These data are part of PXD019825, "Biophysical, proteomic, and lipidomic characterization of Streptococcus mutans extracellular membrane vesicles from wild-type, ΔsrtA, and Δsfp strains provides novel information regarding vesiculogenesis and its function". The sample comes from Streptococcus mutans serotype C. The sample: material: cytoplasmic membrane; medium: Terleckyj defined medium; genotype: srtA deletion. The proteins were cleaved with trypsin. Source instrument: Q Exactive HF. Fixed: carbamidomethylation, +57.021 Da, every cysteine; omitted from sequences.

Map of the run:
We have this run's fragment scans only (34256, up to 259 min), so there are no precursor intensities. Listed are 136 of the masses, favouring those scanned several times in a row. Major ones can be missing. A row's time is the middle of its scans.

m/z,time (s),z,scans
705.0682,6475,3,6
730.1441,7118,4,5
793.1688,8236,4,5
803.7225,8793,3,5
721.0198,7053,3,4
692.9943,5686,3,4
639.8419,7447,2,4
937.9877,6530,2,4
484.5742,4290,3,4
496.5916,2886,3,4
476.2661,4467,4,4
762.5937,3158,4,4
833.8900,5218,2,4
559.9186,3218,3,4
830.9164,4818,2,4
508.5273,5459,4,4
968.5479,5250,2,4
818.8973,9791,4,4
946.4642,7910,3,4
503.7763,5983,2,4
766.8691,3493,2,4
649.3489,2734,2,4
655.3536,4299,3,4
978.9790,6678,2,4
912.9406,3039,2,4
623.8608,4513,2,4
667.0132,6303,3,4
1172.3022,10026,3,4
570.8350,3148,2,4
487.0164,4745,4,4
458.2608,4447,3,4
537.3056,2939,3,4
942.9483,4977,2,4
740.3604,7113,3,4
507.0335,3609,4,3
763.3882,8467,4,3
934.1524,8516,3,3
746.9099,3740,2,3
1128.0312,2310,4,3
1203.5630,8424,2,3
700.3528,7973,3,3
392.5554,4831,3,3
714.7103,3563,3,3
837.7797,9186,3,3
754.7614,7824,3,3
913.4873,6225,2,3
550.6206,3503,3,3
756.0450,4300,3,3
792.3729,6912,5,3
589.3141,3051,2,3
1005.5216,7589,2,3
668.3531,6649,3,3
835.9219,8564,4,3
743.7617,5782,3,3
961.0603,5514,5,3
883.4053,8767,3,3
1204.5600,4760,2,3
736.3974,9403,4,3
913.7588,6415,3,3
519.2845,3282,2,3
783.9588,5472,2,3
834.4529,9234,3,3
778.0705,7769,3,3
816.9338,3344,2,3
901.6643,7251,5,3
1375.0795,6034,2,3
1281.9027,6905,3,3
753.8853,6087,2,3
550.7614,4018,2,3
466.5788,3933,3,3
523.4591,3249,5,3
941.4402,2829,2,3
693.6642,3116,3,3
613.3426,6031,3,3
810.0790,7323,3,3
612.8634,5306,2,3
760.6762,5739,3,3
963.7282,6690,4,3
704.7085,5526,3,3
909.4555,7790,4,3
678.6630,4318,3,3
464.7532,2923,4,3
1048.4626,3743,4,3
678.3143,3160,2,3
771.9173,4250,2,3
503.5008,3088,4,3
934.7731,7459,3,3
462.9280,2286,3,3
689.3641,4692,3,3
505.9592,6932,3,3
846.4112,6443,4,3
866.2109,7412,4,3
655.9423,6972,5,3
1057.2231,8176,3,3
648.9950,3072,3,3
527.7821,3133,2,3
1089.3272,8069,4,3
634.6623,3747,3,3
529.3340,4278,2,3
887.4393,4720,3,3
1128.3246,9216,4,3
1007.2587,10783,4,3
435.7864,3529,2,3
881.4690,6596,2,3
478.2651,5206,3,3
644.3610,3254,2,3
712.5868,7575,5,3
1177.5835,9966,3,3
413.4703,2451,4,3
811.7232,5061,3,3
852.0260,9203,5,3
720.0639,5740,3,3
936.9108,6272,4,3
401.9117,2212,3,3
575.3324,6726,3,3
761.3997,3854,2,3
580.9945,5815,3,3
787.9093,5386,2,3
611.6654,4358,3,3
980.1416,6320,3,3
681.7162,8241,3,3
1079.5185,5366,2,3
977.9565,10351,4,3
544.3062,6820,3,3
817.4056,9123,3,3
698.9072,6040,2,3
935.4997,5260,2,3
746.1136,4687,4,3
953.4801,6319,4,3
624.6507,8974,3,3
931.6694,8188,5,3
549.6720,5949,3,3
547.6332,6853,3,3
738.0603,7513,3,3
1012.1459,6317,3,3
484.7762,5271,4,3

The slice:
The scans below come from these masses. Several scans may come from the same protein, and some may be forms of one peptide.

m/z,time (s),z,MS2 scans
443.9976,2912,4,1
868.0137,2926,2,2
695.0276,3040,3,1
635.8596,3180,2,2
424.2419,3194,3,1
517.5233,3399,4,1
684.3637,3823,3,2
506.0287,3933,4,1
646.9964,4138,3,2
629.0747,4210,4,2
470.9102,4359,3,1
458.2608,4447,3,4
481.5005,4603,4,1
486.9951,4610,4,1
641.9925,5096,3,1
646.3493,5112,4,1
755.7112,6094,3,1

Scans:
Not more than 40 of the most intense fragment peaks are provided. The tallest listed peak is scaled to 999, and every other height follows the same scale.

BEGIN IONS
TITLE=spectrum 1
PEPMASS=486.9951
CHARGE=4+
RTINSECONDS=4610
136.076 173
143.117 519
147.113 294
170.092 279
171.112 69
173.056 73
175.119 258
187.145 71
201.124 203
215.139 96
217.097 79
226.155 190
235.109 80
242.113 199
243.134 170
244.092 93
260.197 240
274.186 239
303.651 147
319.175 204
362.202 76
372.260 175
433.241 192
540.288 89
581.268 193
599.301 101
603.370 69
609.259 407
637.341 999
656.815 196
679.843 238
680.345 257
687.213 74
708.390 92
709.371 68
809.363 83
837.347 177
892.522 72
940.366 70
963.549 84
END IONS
Labelled peaks: {"y1 +R": 175.119, "y2 +V": 274.186, "y4 +HE": 540.288, "y5 +P": 637.341, "y5++": 319.175, "b5": 609.259, "b7 +PM": 837.347, "a5": 581.268, "a7": 809.363}
Call: NMIEVPMVGTTIPHEVR, carrying a sodium ion in place of a proton (+21.982 Da) at an undetermined site
Match confidence: weak
Source protein: Small ribosomal subunit protein uS5 (rpsE, P59125), if the peptide is right

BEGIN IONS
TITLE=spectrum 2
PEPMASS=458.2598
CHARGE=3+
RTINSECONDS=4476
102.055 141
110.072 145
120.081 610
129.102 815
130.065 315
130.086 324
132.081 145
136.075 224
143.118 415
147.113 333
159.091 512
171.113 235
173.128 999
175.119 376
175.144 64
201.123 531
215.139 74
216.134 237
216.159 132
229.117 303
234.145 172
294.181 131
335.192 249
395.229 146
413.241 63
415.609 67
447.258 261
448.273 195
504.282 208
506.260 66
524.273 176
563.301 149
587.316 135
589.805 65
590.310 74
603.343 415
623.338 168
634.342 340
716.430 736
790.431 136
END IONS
Labelled peaks: {"y1 +K": 147.113, "y2 +S": 234.145, "y3 +T": 335.192, "y4 +I": 448.273, "y5 +D": 563.301, "y6 +A": 634.342, "y8 +GV": 790.431, "b2 +AV": 171.113, "y1-H2O": 129.102, "y1-NH3": 130.086, "y2-H2O": 216.134, "a2": 143.118, "int(VELA)": 413.241, "imm. E": 102.055}
Call: AVVELAGVADITSK
Match confidence: very strong
Source protein: Small ribosomal subunit protein uS5 (rpsE, P59125)

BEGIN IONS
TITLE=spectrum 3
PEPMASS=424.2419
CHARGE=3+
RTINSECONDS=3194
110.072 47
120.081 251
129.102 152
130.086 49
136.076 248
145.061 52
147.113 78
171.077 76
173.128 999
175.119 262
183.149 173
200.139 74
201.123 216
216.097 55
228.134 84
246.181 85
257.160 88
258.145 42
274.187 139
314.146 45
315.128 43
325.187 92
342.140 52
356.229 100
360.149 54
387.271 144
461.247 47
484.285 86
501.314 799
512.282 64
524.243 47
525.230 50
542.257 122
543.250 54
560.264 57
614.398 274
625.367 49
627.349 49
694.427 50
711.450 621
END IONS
Labelled peaks: {"y1 +R": 175.119, "y2 +V": 274.187, "y3 +I": 387.271, "y4 +N": 501.314, "y5 +I": 614.398, "y6 +P": 711.450, "y6++": 356.229, "b2 +SL": 201.123, "b3 +G": 258.145, "b6 +SNT": 560.264, "y2-NH3": 257.160, "y4-NH3": 484.285, "y6-NH3": 694.427, "b6-H2O": 542.257, "a2": 173.128, "int(GS)": 145.061, "int(IN-CO)": 200.139, "int(NT)": 216.097, "int(IN)": 228.134, "int(PIN)": 325.187, "int(GSNT)": 360.149}
Call: SLGSNTPINIVR
Match confidence: very strong
Source protein: Small ribosomal subunit protein uS5 (rpsE, P59125)

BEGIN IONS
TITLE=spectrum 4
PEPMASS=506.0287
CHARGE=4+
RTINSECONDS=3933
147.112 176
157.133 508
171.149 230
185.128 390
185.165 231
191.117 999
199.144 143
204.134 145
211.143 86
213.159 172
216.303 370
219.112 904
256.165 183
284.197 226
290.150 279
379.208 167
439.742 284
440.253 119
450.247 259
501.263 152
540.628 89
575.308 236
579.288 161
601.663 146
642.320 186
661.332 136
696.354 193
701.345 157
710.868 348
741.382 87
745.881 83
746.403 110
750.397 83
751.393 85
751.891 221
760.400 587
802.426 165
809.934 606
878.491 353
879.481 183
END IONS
Labelled peaks: {"y1 +K": 147.112, "y2 +G": 204.134, "y9++": 439.742, "y11++ +RN(deam)": 575.308, "y13++ +GD": 661.332, "y14++ +V": 710.868, "y15++ +V": 760.400, "y16++ +V": 809.934, "y18+++ +AL": 601.663, "b2 +FA": 219.112, "b3 +A": 290.150, "y15-H2O++": 751.393, "y15-NH3++": 751.891, "a2": 191.117, "int(AL-CO)": 157.133, "int(VV-CO)": 171.149, "int(AL)": 185.128, "int(LV-CO)": 185.165, "int(VV)": 199.144, "int(LV)": 213.159, "int(AAL)": 256.165, "int(ALV)": 284.197}
Call: FAALVVVGDRN(deam)GRVGFGTGK
Match confidence: very strong
Source protein: Small ribosomal subunit protein uS5 (rpsE, P59125)

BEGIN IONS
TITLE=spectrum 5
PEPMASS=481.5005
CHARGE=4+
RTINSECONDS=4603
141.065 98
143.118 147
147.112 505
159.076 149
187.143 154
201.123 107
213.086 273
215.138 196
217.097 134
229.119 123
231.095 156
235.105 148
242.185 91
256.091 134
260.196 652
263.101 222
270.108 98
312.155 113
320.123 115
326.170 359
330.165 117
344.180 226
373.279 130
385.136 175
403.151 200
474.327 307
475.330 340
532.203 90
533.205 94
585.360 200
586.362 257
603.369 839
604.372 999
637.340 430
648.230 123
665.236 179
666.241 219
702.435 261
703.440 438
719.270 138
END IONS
Labelled peaks: {"y5": 637.340}
Call: NMIEVPMVGTTIPHEVR
Match confidence: weak
Source protein: Small ribosomal subunit protein uS5 (rpsE, P59125), if the peptide is right
Likely co-fragmented peptide: FDGTEDAVETIIK, 3+, precursor 479.91. Ions: y1 147.112, y2 260.196, b2 263.101, b3 320.123, y3 373.279, y4 474.327, y5 603.369, y6 702.435

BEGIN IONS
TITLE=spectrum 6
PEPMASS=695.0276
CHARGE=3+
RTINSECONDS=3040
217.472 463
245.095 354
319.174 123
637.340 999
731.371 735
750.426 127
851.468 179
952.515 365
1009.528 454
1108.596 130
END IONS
Labelled peaks: {"y5": 637.340, "y5++": 319.174, "y6 +I": 750.426, "y7 +T": 851.468, "y8 +T": 952.515, "y9 +G": 1009.528, "y10 +V": 1108.596, "b6": 731.371, "int(PM(ox))": 245.095}
Call: KNM(ox)IEVPM(ox)VGTTIPHEVR
Match confidence: strong
Source protein: Small ribosomal subunit protein uS5 (rpsE, P59125)

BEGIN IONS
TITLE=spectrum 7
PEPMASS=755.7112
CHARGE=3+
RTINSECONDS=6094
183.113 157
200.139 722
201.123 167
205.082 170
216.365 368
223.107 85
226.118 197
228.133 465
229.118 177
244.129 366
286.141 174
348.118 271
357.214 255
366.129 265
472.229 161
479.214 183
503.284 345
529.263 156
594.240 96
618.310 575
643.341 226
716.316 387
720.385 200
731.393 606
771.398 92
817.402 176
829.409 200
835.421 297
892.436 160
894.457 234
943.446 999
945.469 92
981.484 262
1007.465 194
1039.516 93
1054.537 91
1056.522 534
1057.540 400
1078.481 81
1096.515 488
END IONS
Labelled peaks: {"y2 +DA": 205.082, "y5 +KLG": 503.284, "y6 +D": 618.310, "y7 +L": 731.393, "y8 +Y": 894.457, "y9 +S": 981.484, "y10 +D": 1096.515, "b2 +NL": 228.133, "b6": 643.341, "b7 +Q": 771.398, "b9 +GD": 943.446, "b9++": 472.229, "b10 +L": 1056.522, "b10-NH3": 1039.516, "a2": 200.139, "int(LD-CO)": 201.123, "int(LD)": 229.118, "int(DK)": 244.129, "int(GDL)": 286.141, "int(DSY-H2O)": 348.118, "int(LDK)": 357.214, "int(DSY)": 366.129, "int(IDSY)": 479.214}
Call: NLDKTAQGDLIDSYLDKLGDA
Match confidence: very strong
Source protein: ATP synthase subunit b (atpF, P95785)

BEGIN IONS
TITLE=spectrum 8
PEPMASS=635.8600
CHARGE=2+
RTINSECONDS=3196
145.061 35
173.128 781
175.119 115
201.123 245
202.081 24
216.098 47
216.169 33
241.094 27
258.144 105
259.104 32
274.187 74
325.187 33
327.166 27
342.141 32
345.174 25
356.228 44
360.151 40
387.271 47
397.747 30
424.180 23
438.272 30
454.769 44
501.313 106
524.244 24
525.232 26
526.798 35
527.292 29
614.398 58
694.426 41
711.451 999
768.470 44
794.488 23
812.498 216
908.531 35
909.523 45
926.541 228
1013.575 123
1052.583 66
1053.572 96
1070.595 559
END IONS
The same neutral mass as scan 3, at another charge and at about the same time. Shared peaks include scan 3's b3, y1, y2, y3, y4, y5, y6 and y6++.
Labelled peaks: {"y1 +R": 175.119, "y2 +V": 274.187, "y3 +I": 387.271, "y4 +N": 501.313, "y5 +I": 614.398, "y6 +P": 711.451, "y6++": 356.228, "y7 +T": 812.498, "y8 +N": 926.541, "y9 +S": 1013.575, "y10 +G": 1070.595, "b2 +SL": 201.123, "b3 +G": 258.144, "b4 +S": 345.174, "y6-NH3": 694.426, "y7-H2O": 794.488, "y7-H2O++": 397.747, "y8-H2O": 908.531, "y8-H2O++": 454.769, "y10-H2O": 1052.583, "y10-NH3": 1053.572, "y10-H2O++": 526.798, "y10-NH3++": 527.292, "b4-H2O": 327.166, "a2": 173.128, "int(GS)": 145.061, "int(SN)": 202.081, "int(NT)": 216.098, "int(GSN-H2O)": 241.094, "int(GSN)": 259.104, "int(PIN)": 325.187, "int(GSNT)": 360.151, "int(PINI)": 438.272}
Call: SLGSNTPINIVR
Match confidence: very strong
Source protein: Small ribosomal subunit protein uS5 (rpsE, P59125)

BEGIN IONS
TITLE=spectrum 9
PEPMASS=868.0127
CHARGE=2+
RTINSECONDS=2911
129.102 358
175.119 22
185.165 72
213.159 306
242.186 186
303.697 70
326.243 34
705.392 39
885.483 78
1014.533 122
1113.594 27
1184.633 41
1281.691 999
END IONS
Labelled peaks: {"y1 +R": 175.119, "y11": 885.483, "y12 +E": 1014.533, "y13 +V": 1113.594, "y14 +A": 1184.633, "y15 +P": 1281.691, "y16++ +K": 705.392, "b2 +VL": 213.159, "b3 +L": 326.243, "a2": 185.165, "int(LK)": 242.186}
Call: VLLKPAVEGAGVAAGGAVR
Match confidence: strong
Source protein: Small ribosomal subunit protein uS5 (rpsE, P59125)

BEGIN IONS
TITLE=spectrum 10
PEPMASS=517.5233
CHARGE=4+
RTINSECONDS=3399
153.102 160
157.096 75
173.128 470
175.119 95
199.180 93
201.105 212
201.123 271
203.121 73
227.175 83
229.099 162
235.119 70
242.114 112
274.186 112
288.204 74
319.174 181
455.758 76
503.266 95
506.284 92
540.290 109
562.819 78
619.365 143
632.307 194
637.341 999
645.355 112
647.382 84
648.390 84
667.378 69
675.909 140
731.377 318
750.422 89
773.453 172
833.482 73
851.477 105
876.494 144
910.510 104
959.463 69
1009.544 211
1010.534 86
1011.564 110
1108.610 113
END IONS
Relative to scan 6, this peptide measures about 16.00 Da lighter. Recurring here: scan 6's b6, y5, y5++, y6, y7, y9 and y10.
Labelled peaks: {"y1 +R": 175.119, "y2 +V": 274.186, "y4 +HE": 540.290, "y5 +P": 637.341, "y5++": 319.174, "y6 +I": 750.422, "y7 +T": 851.477, "y9 +GT": 1009.544, "y10 +V": 1108.610, "b4": 503.266, "b5 +E": 632.307, "b6 +V": 731.377, "b8 +PM": 959.463, "b6-CH4SO": 667.378, "int(VG)": 157.096, "int(PM-CO)": 201.105, "int(PM)": 229.099, "int(PH)": 235.119}
Call: KNM(ox)IEVPMVGTTIPHEVR
Match confidence: very strong
Source protein: Small ribosomal subunit protein uS5 (rpsE, P59125)
Likely co-fragmented peptide: SIILITHKLDEIR, 3+, precursor 517.65. Ions: b2 201.123, y2 288.204, y5 645.355, y6 773.453, y7 910.510, y8 1011.564

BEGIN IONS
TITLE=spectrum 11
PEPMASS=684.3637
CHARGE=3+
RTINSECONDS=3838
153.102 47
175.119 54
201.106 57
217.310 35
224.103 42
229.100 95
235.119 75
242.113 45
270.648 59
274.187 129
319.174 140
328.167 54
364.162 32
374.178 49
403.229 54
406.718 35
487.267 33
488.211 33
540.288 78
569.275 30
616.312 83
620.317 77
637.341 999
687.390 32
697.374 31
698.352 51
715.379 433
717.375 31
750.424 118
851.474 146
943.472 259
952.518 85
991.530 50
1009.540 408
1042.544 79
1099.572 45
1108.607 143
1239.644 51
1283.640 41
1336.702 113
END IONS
Relative to scan 10, this peptide measures about 15.99 Da lighter. Shared peaks include scan 10's y2, y4, y5, y5++, y6, y7, y9 and y10. Shifted by that mass: that scan's b4 to 487.267, b5 to 616.312, b6 to 715.379, b8 to 943.472.
Labelled peaks: {"y1 +R": 175.119, "y2 +V": 274.187, "y3 +E": 403.229, "y4 +H": 540.288, "y4++": 270.648, "y5 +P": 637.341, "y5++": 319.174, "y6 +I": 750.424, "y7 +T": 851.474, "y8 +T": 952.518, "y9 +G": 1009.540, "y10 +V": 1108.607, "y11 +M": 1239.644, "y12 +P": 1336.702, "b4": 487.267, "b5 +E": 616.312, "b6 +V": 715.379, "b7++ +P": 406.718, "b8 +M": 943.472, "b9 +V": 1042.544, "y9-H2O": 991.530, "b6-H2O": 697.374, "b6-NH3": 698.352, "b12-H2O": 1283.640, "int(PM-CO)": 201.106, "int(PM)": 229.100, "int(PH)": 235.119, "int(VPM)": 328.167, "int(PHE)": 364.162}
Call: KNMIEVPMVGTTIPHEVR
Match confidence: very strong
Source protein: Small ribosomal subunit protein uS5 (rpsE, P59125)

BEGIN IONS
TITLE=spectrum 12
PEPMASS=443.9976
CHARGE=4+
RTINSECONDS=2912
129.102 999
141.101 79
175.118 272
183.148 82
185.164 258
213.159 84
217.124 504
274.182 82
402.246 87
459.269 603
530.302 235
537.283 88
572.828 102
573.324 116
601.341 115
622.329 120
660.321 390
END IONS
Labelled peaks: {"y1 +R": 175.118, "y2 +V": 274.182, "y4 +GA": 402.246, "y5 +G": 459.269, "y6 +A": 530.302, "y7 +A": 601.341, "y15++": 660.321, "b2 +VL": 213.159, "b11++": 537.283, "b13++ +VA": 622.329, "a2": 185.164}
Call: VLLKPAVEGAGVAAGGAVR, carrying a calcium ion in place of two protons (+37.947 Da) at an undetermined site
Match confidence: strong
Source protein: Small ribosomal subunit protein uS5 (rpsE, P59125)

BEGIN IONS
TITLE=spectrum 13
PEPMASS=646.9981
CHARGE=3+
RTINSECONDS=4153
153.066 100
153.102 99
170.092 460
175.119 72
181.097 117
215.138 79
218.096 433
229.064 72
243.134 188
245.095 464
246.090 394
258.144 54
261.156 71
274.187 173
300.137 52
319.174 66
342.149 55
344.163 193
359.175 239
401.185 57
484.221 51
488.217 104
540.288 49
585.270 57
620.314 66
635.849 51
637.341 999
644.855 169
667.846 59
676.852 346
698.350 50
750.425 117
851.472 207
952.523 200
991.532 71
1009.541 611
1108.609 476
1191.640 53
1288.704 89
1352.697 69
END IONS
Against scan 10, this peptide measures about 128.09 Da lighter. Recurring here: scan 10's y2, y4, y5, y5++, y6, y7, y9 and y10.
Labelled peaks: {"y1 +R": 175.119, "y2 +V": 274.187, "y4 +HE": 540.288, "y5 +P": 637.341, "y5++": 319.174, "y6 +I": 750.425, "y7 +T": 851.472, "y8 +T": 952.523, "y9 +G": 1009.541, "y10 +V": 1108.609, "y12 +PM(ox)": 1352.697, "y12++": 676.852, "b2 +NM": 246.090, "b3 +I": 359.175, "b4 +E": 488.217, "y5-NH3": 620.314, "y9-H2O": 991.532, "y11-CH4SO": 1191.640, "y12-CH4SO": 1288.704, "y12-CH4SO++": 644.855, "y12-H2O++": 667.846, "b2-NH3": 229.064, "b3-NH3": 342.149, "a2": 218.096, "int(TI)": 215.138, "int(IE)": 243.134, "int(PM(ox))": 245.095, "int(VGT)": 258.144, "int(VPM(ox))": 344.163, "int(PM(ox)VG)": 401.185}
Call: NMIEVPM(ox)VGTTIPHEVR
Match confidence: very strong
Source protein: Small ribosomal subunit protein uS5 (rpsE, P59125)

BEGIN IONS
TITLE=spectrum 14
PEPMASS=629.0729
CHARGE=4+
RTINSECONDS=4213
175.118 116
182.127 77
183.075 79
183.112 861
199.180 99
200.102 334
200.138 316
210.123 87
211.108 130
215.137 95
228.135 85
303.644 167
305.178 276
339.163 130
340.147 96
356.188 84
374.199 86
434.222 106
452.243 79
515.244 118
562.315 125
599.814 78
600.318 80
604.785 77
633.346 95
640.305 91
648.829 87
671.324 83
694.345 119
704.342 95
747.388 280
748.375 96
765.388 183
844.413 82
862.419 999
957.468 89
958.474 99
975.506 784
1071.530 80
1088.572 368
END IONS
Labelled peaks: {"y3 +TGK": 305.178, "y4 +E": 434.222, "y5 +K": 562.315, "y6 +A": 633.346, "y7 +N": 747.388, "y7++": 374.199, "y8 +D": 862.419, "y9 +I": 975.506, "y10 +I": 1088.572, "b2 +QV": 228.135, "y8-H2O": 844.413, "y9-NH3": 958.474, "y11-H2O++": 599.814, "y11-NH3++": 600.318, "b2-H2O": 210.123, "b2-NH3": 211.108, "b3-H2O": 339.163, "b3-NH3": 340.147, "b4-H2O": 452.243, "b6-H2O": 694.345, "b7-H2O": 765.388, "b11-H2O++": 604.785, "b12-H2O++": 640.305, "b13-H2O++": 704.342, "a2": 200.138, "int(QA)": 200.102, "int(LNQ)": 356.188}
Call: QVELNQAKDEAAQIIDNAKETGK
Match confidence: strong
Source protein: ATP synthase subunit b (atpF, P95785)

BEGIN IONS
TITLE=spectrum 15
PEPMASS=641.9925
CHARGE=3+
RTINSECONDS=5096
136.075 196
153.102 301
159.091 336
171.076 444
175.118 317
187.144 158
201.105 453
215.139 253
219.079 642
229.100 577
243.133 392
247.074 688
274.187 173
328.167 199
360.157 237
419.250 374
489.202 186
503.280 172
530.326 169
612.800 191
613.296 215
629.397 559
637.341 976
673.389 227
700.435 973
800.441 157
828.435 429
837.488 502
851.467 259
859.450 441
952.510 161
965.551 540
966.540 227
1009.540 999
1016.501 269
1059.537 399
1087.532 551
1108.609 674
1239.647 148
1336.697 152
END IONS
Against scan 13, this peptide measures about 15.02 Da lighter. Recurring here: that scan's y1, y2, y5, y7, y8, y9 and y10.
Labelled peaks: {"y1 +R": 175.118, "y2 +V": 274.187, "y5 +PHE": 637.341, "y7 +TI": 851.467, "y8 +T": 952.510, "y9 +G": 1009.540, "y10 +V": 1108.609, "y11 +M": 1239.647, "y12 +P": 1336.697, "b2 +N(deam)M": 247.074, "b3 +I": 360.157, "b4 +E": 489.202, "a2": 219.079, "int(VPM)": 328.167}
Call: N(deam)MIEVPMVGTTIPHEVR
Match confidence: strong
Source protein: Small ribosomal subunit protein uS5 (rpsE, P59125)

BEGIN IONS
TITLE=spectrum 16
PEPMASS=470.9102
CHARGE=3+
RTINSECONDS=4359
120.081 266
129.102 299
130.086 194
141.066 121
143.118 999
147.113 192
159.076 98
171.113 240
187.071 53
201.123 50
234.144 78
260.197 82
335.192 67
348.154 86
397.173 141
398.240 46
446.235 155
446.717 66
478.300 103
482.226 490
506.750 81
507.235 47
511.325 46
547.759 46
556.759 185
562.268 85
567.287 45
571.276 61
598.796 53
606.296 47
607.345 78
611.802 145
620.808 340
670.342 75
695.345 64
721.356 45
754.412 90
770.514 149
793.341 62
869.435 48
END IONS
Against scan 2, the neutral mass is about 37.95 Da heavier. The peaks in common include that scan's b2, y1, y2 and y3.
Labelled peaks: {"y1 +K": 147.113, "y2 +S": 234.144, "y3 +T": 335.192, "y10++": 506.750, "y11++ +E": 571.276, "y12++ +V": 620.808, "y13++ +V": 670.342, "b2 +AV": 171.113, "y1-H2O": 129.102, "y1-NH3": 130.086, "y11-H2O++": 562.268, "y12-H2O++": 611.802, "a2": 143.118}
Call: AVVELAGVADITSK + a calcium ion in place of two protons (+37.947 Da) (site open)
Match confidence: strong
Source protein: Small ribosomal subunit protein uS5 (rpsE, P59125)

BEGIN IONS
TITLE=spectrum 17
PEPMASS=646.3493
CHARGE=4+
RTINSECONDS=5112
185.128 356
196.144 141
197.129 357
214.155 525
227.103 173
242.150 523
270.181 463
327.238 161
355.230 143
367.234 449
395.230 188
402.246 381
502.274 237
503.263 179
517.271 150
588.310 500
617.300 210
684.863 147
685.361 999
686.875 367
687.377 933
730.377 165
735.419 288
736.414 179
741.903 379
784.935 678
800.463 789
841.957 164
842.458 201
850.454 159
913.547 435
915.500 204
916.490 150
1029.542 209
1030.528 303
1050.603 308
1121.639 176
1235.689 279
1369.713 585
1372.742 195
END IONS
Labelled peaks: {"y3 +QVR": 402.246, "y4 +D": 517.271, "y5 +A": 588.310, "y6 +V": 687.377, "y7 +L": 800.463, "y8 +L": 913.547, "y9 +H": 1050.603, "y10 +A": 1121.639, "y11 +N": 1235.689, "y12 +H": 1372.742, "y12++": 686.875, "y13++ +V": 736.414, "y14++ +P": 784.935, "y15++ +N": 841.957, "y19++": 1029.542, "b2 +QI": 242.150, "b4-NH3": 395.230, "b8-H2O": 735.419, "a2": 214.155, "int(PV)": 197.129, "y15++ M+1": 842.458}
Call: QIGILGGNFNPVHNAHLLVADQVR
Match confidence: strong
Source protein: Probable nicotinate-nucleotide adenylyltransferase (nadD, Q8DSI6)

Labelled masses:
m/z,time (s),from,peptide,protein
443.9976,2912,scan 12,VLLKPAVEGAGVAAGGAVR with a calcium ion in place of two protons (+37.947 Da); the site is not settled,rpsE
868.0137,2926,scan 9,VLLKPAVEGAGVAAGGAVR,rpsE
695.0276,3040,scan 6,KNM(ox)IEVPM(ox)VGTTIPHEVR,rpsE
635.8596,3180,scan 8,SLGSNTPINIVR,rpsE
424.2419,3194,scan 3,SLGSNTPINIVR,rpsE
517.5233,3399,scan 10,KNM(ox)IEVPMVGTTIPHEVR,rpsE
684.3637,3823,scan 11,KNMIEVPMVGTTIPHEVR,rpsE
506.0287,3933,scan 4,FAALVVVGDRN(deam)GRVGFGTGK,rpsE
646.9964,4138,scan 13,NMIEVPM(ox)VGTTIPHEVR,rpsE
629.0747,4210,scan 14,QVELNQAKDEAAQIIDNAKETGK,atpF
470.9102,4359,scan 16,AVVELAGVADITSK with a calcium ion in place of two protons (+37.947 Da) (unlocalised),rpsE
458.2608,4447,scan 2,AVVELAGVADITSK,rpsE
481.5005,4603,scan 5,NMIEVPMVGTTIPHEVR (uncertain),"rpsE, if the peptide is right"
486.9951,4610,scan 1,NMIEVPMVGTTIPHEVR with a sodium ion in place of a proton (+21.982 Da); the site is not settled (only a guess),"rpsE, if the peptide is right"
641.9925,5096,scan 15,N(deam)MIEVPMVGTTIPHEVR,rpsE
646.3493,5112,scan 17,QIGILGGNFNPVHNAHLLVADQVR,nadD
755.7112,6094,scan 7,NLDKTAQGDLIDSYLDKLGDA,atpF

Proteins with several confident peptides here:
- Scans 2, 3, 4, 6, 8, 9, 10, 11, 12, 13, 15 and 16: 6 peptides of Small ribosomal subunit protein uS5 (rpsE, P59125). These scans cover residues 32-51, 68-85 and 93-137 of its 164 residues. Scans 1 and 5 may belong here too.
- Scans 7 and 14: 2 peptides of ATP synthase subunit b (atpF, P95785). These scans cover residues 68-90 and 145-165 of its 165 residues.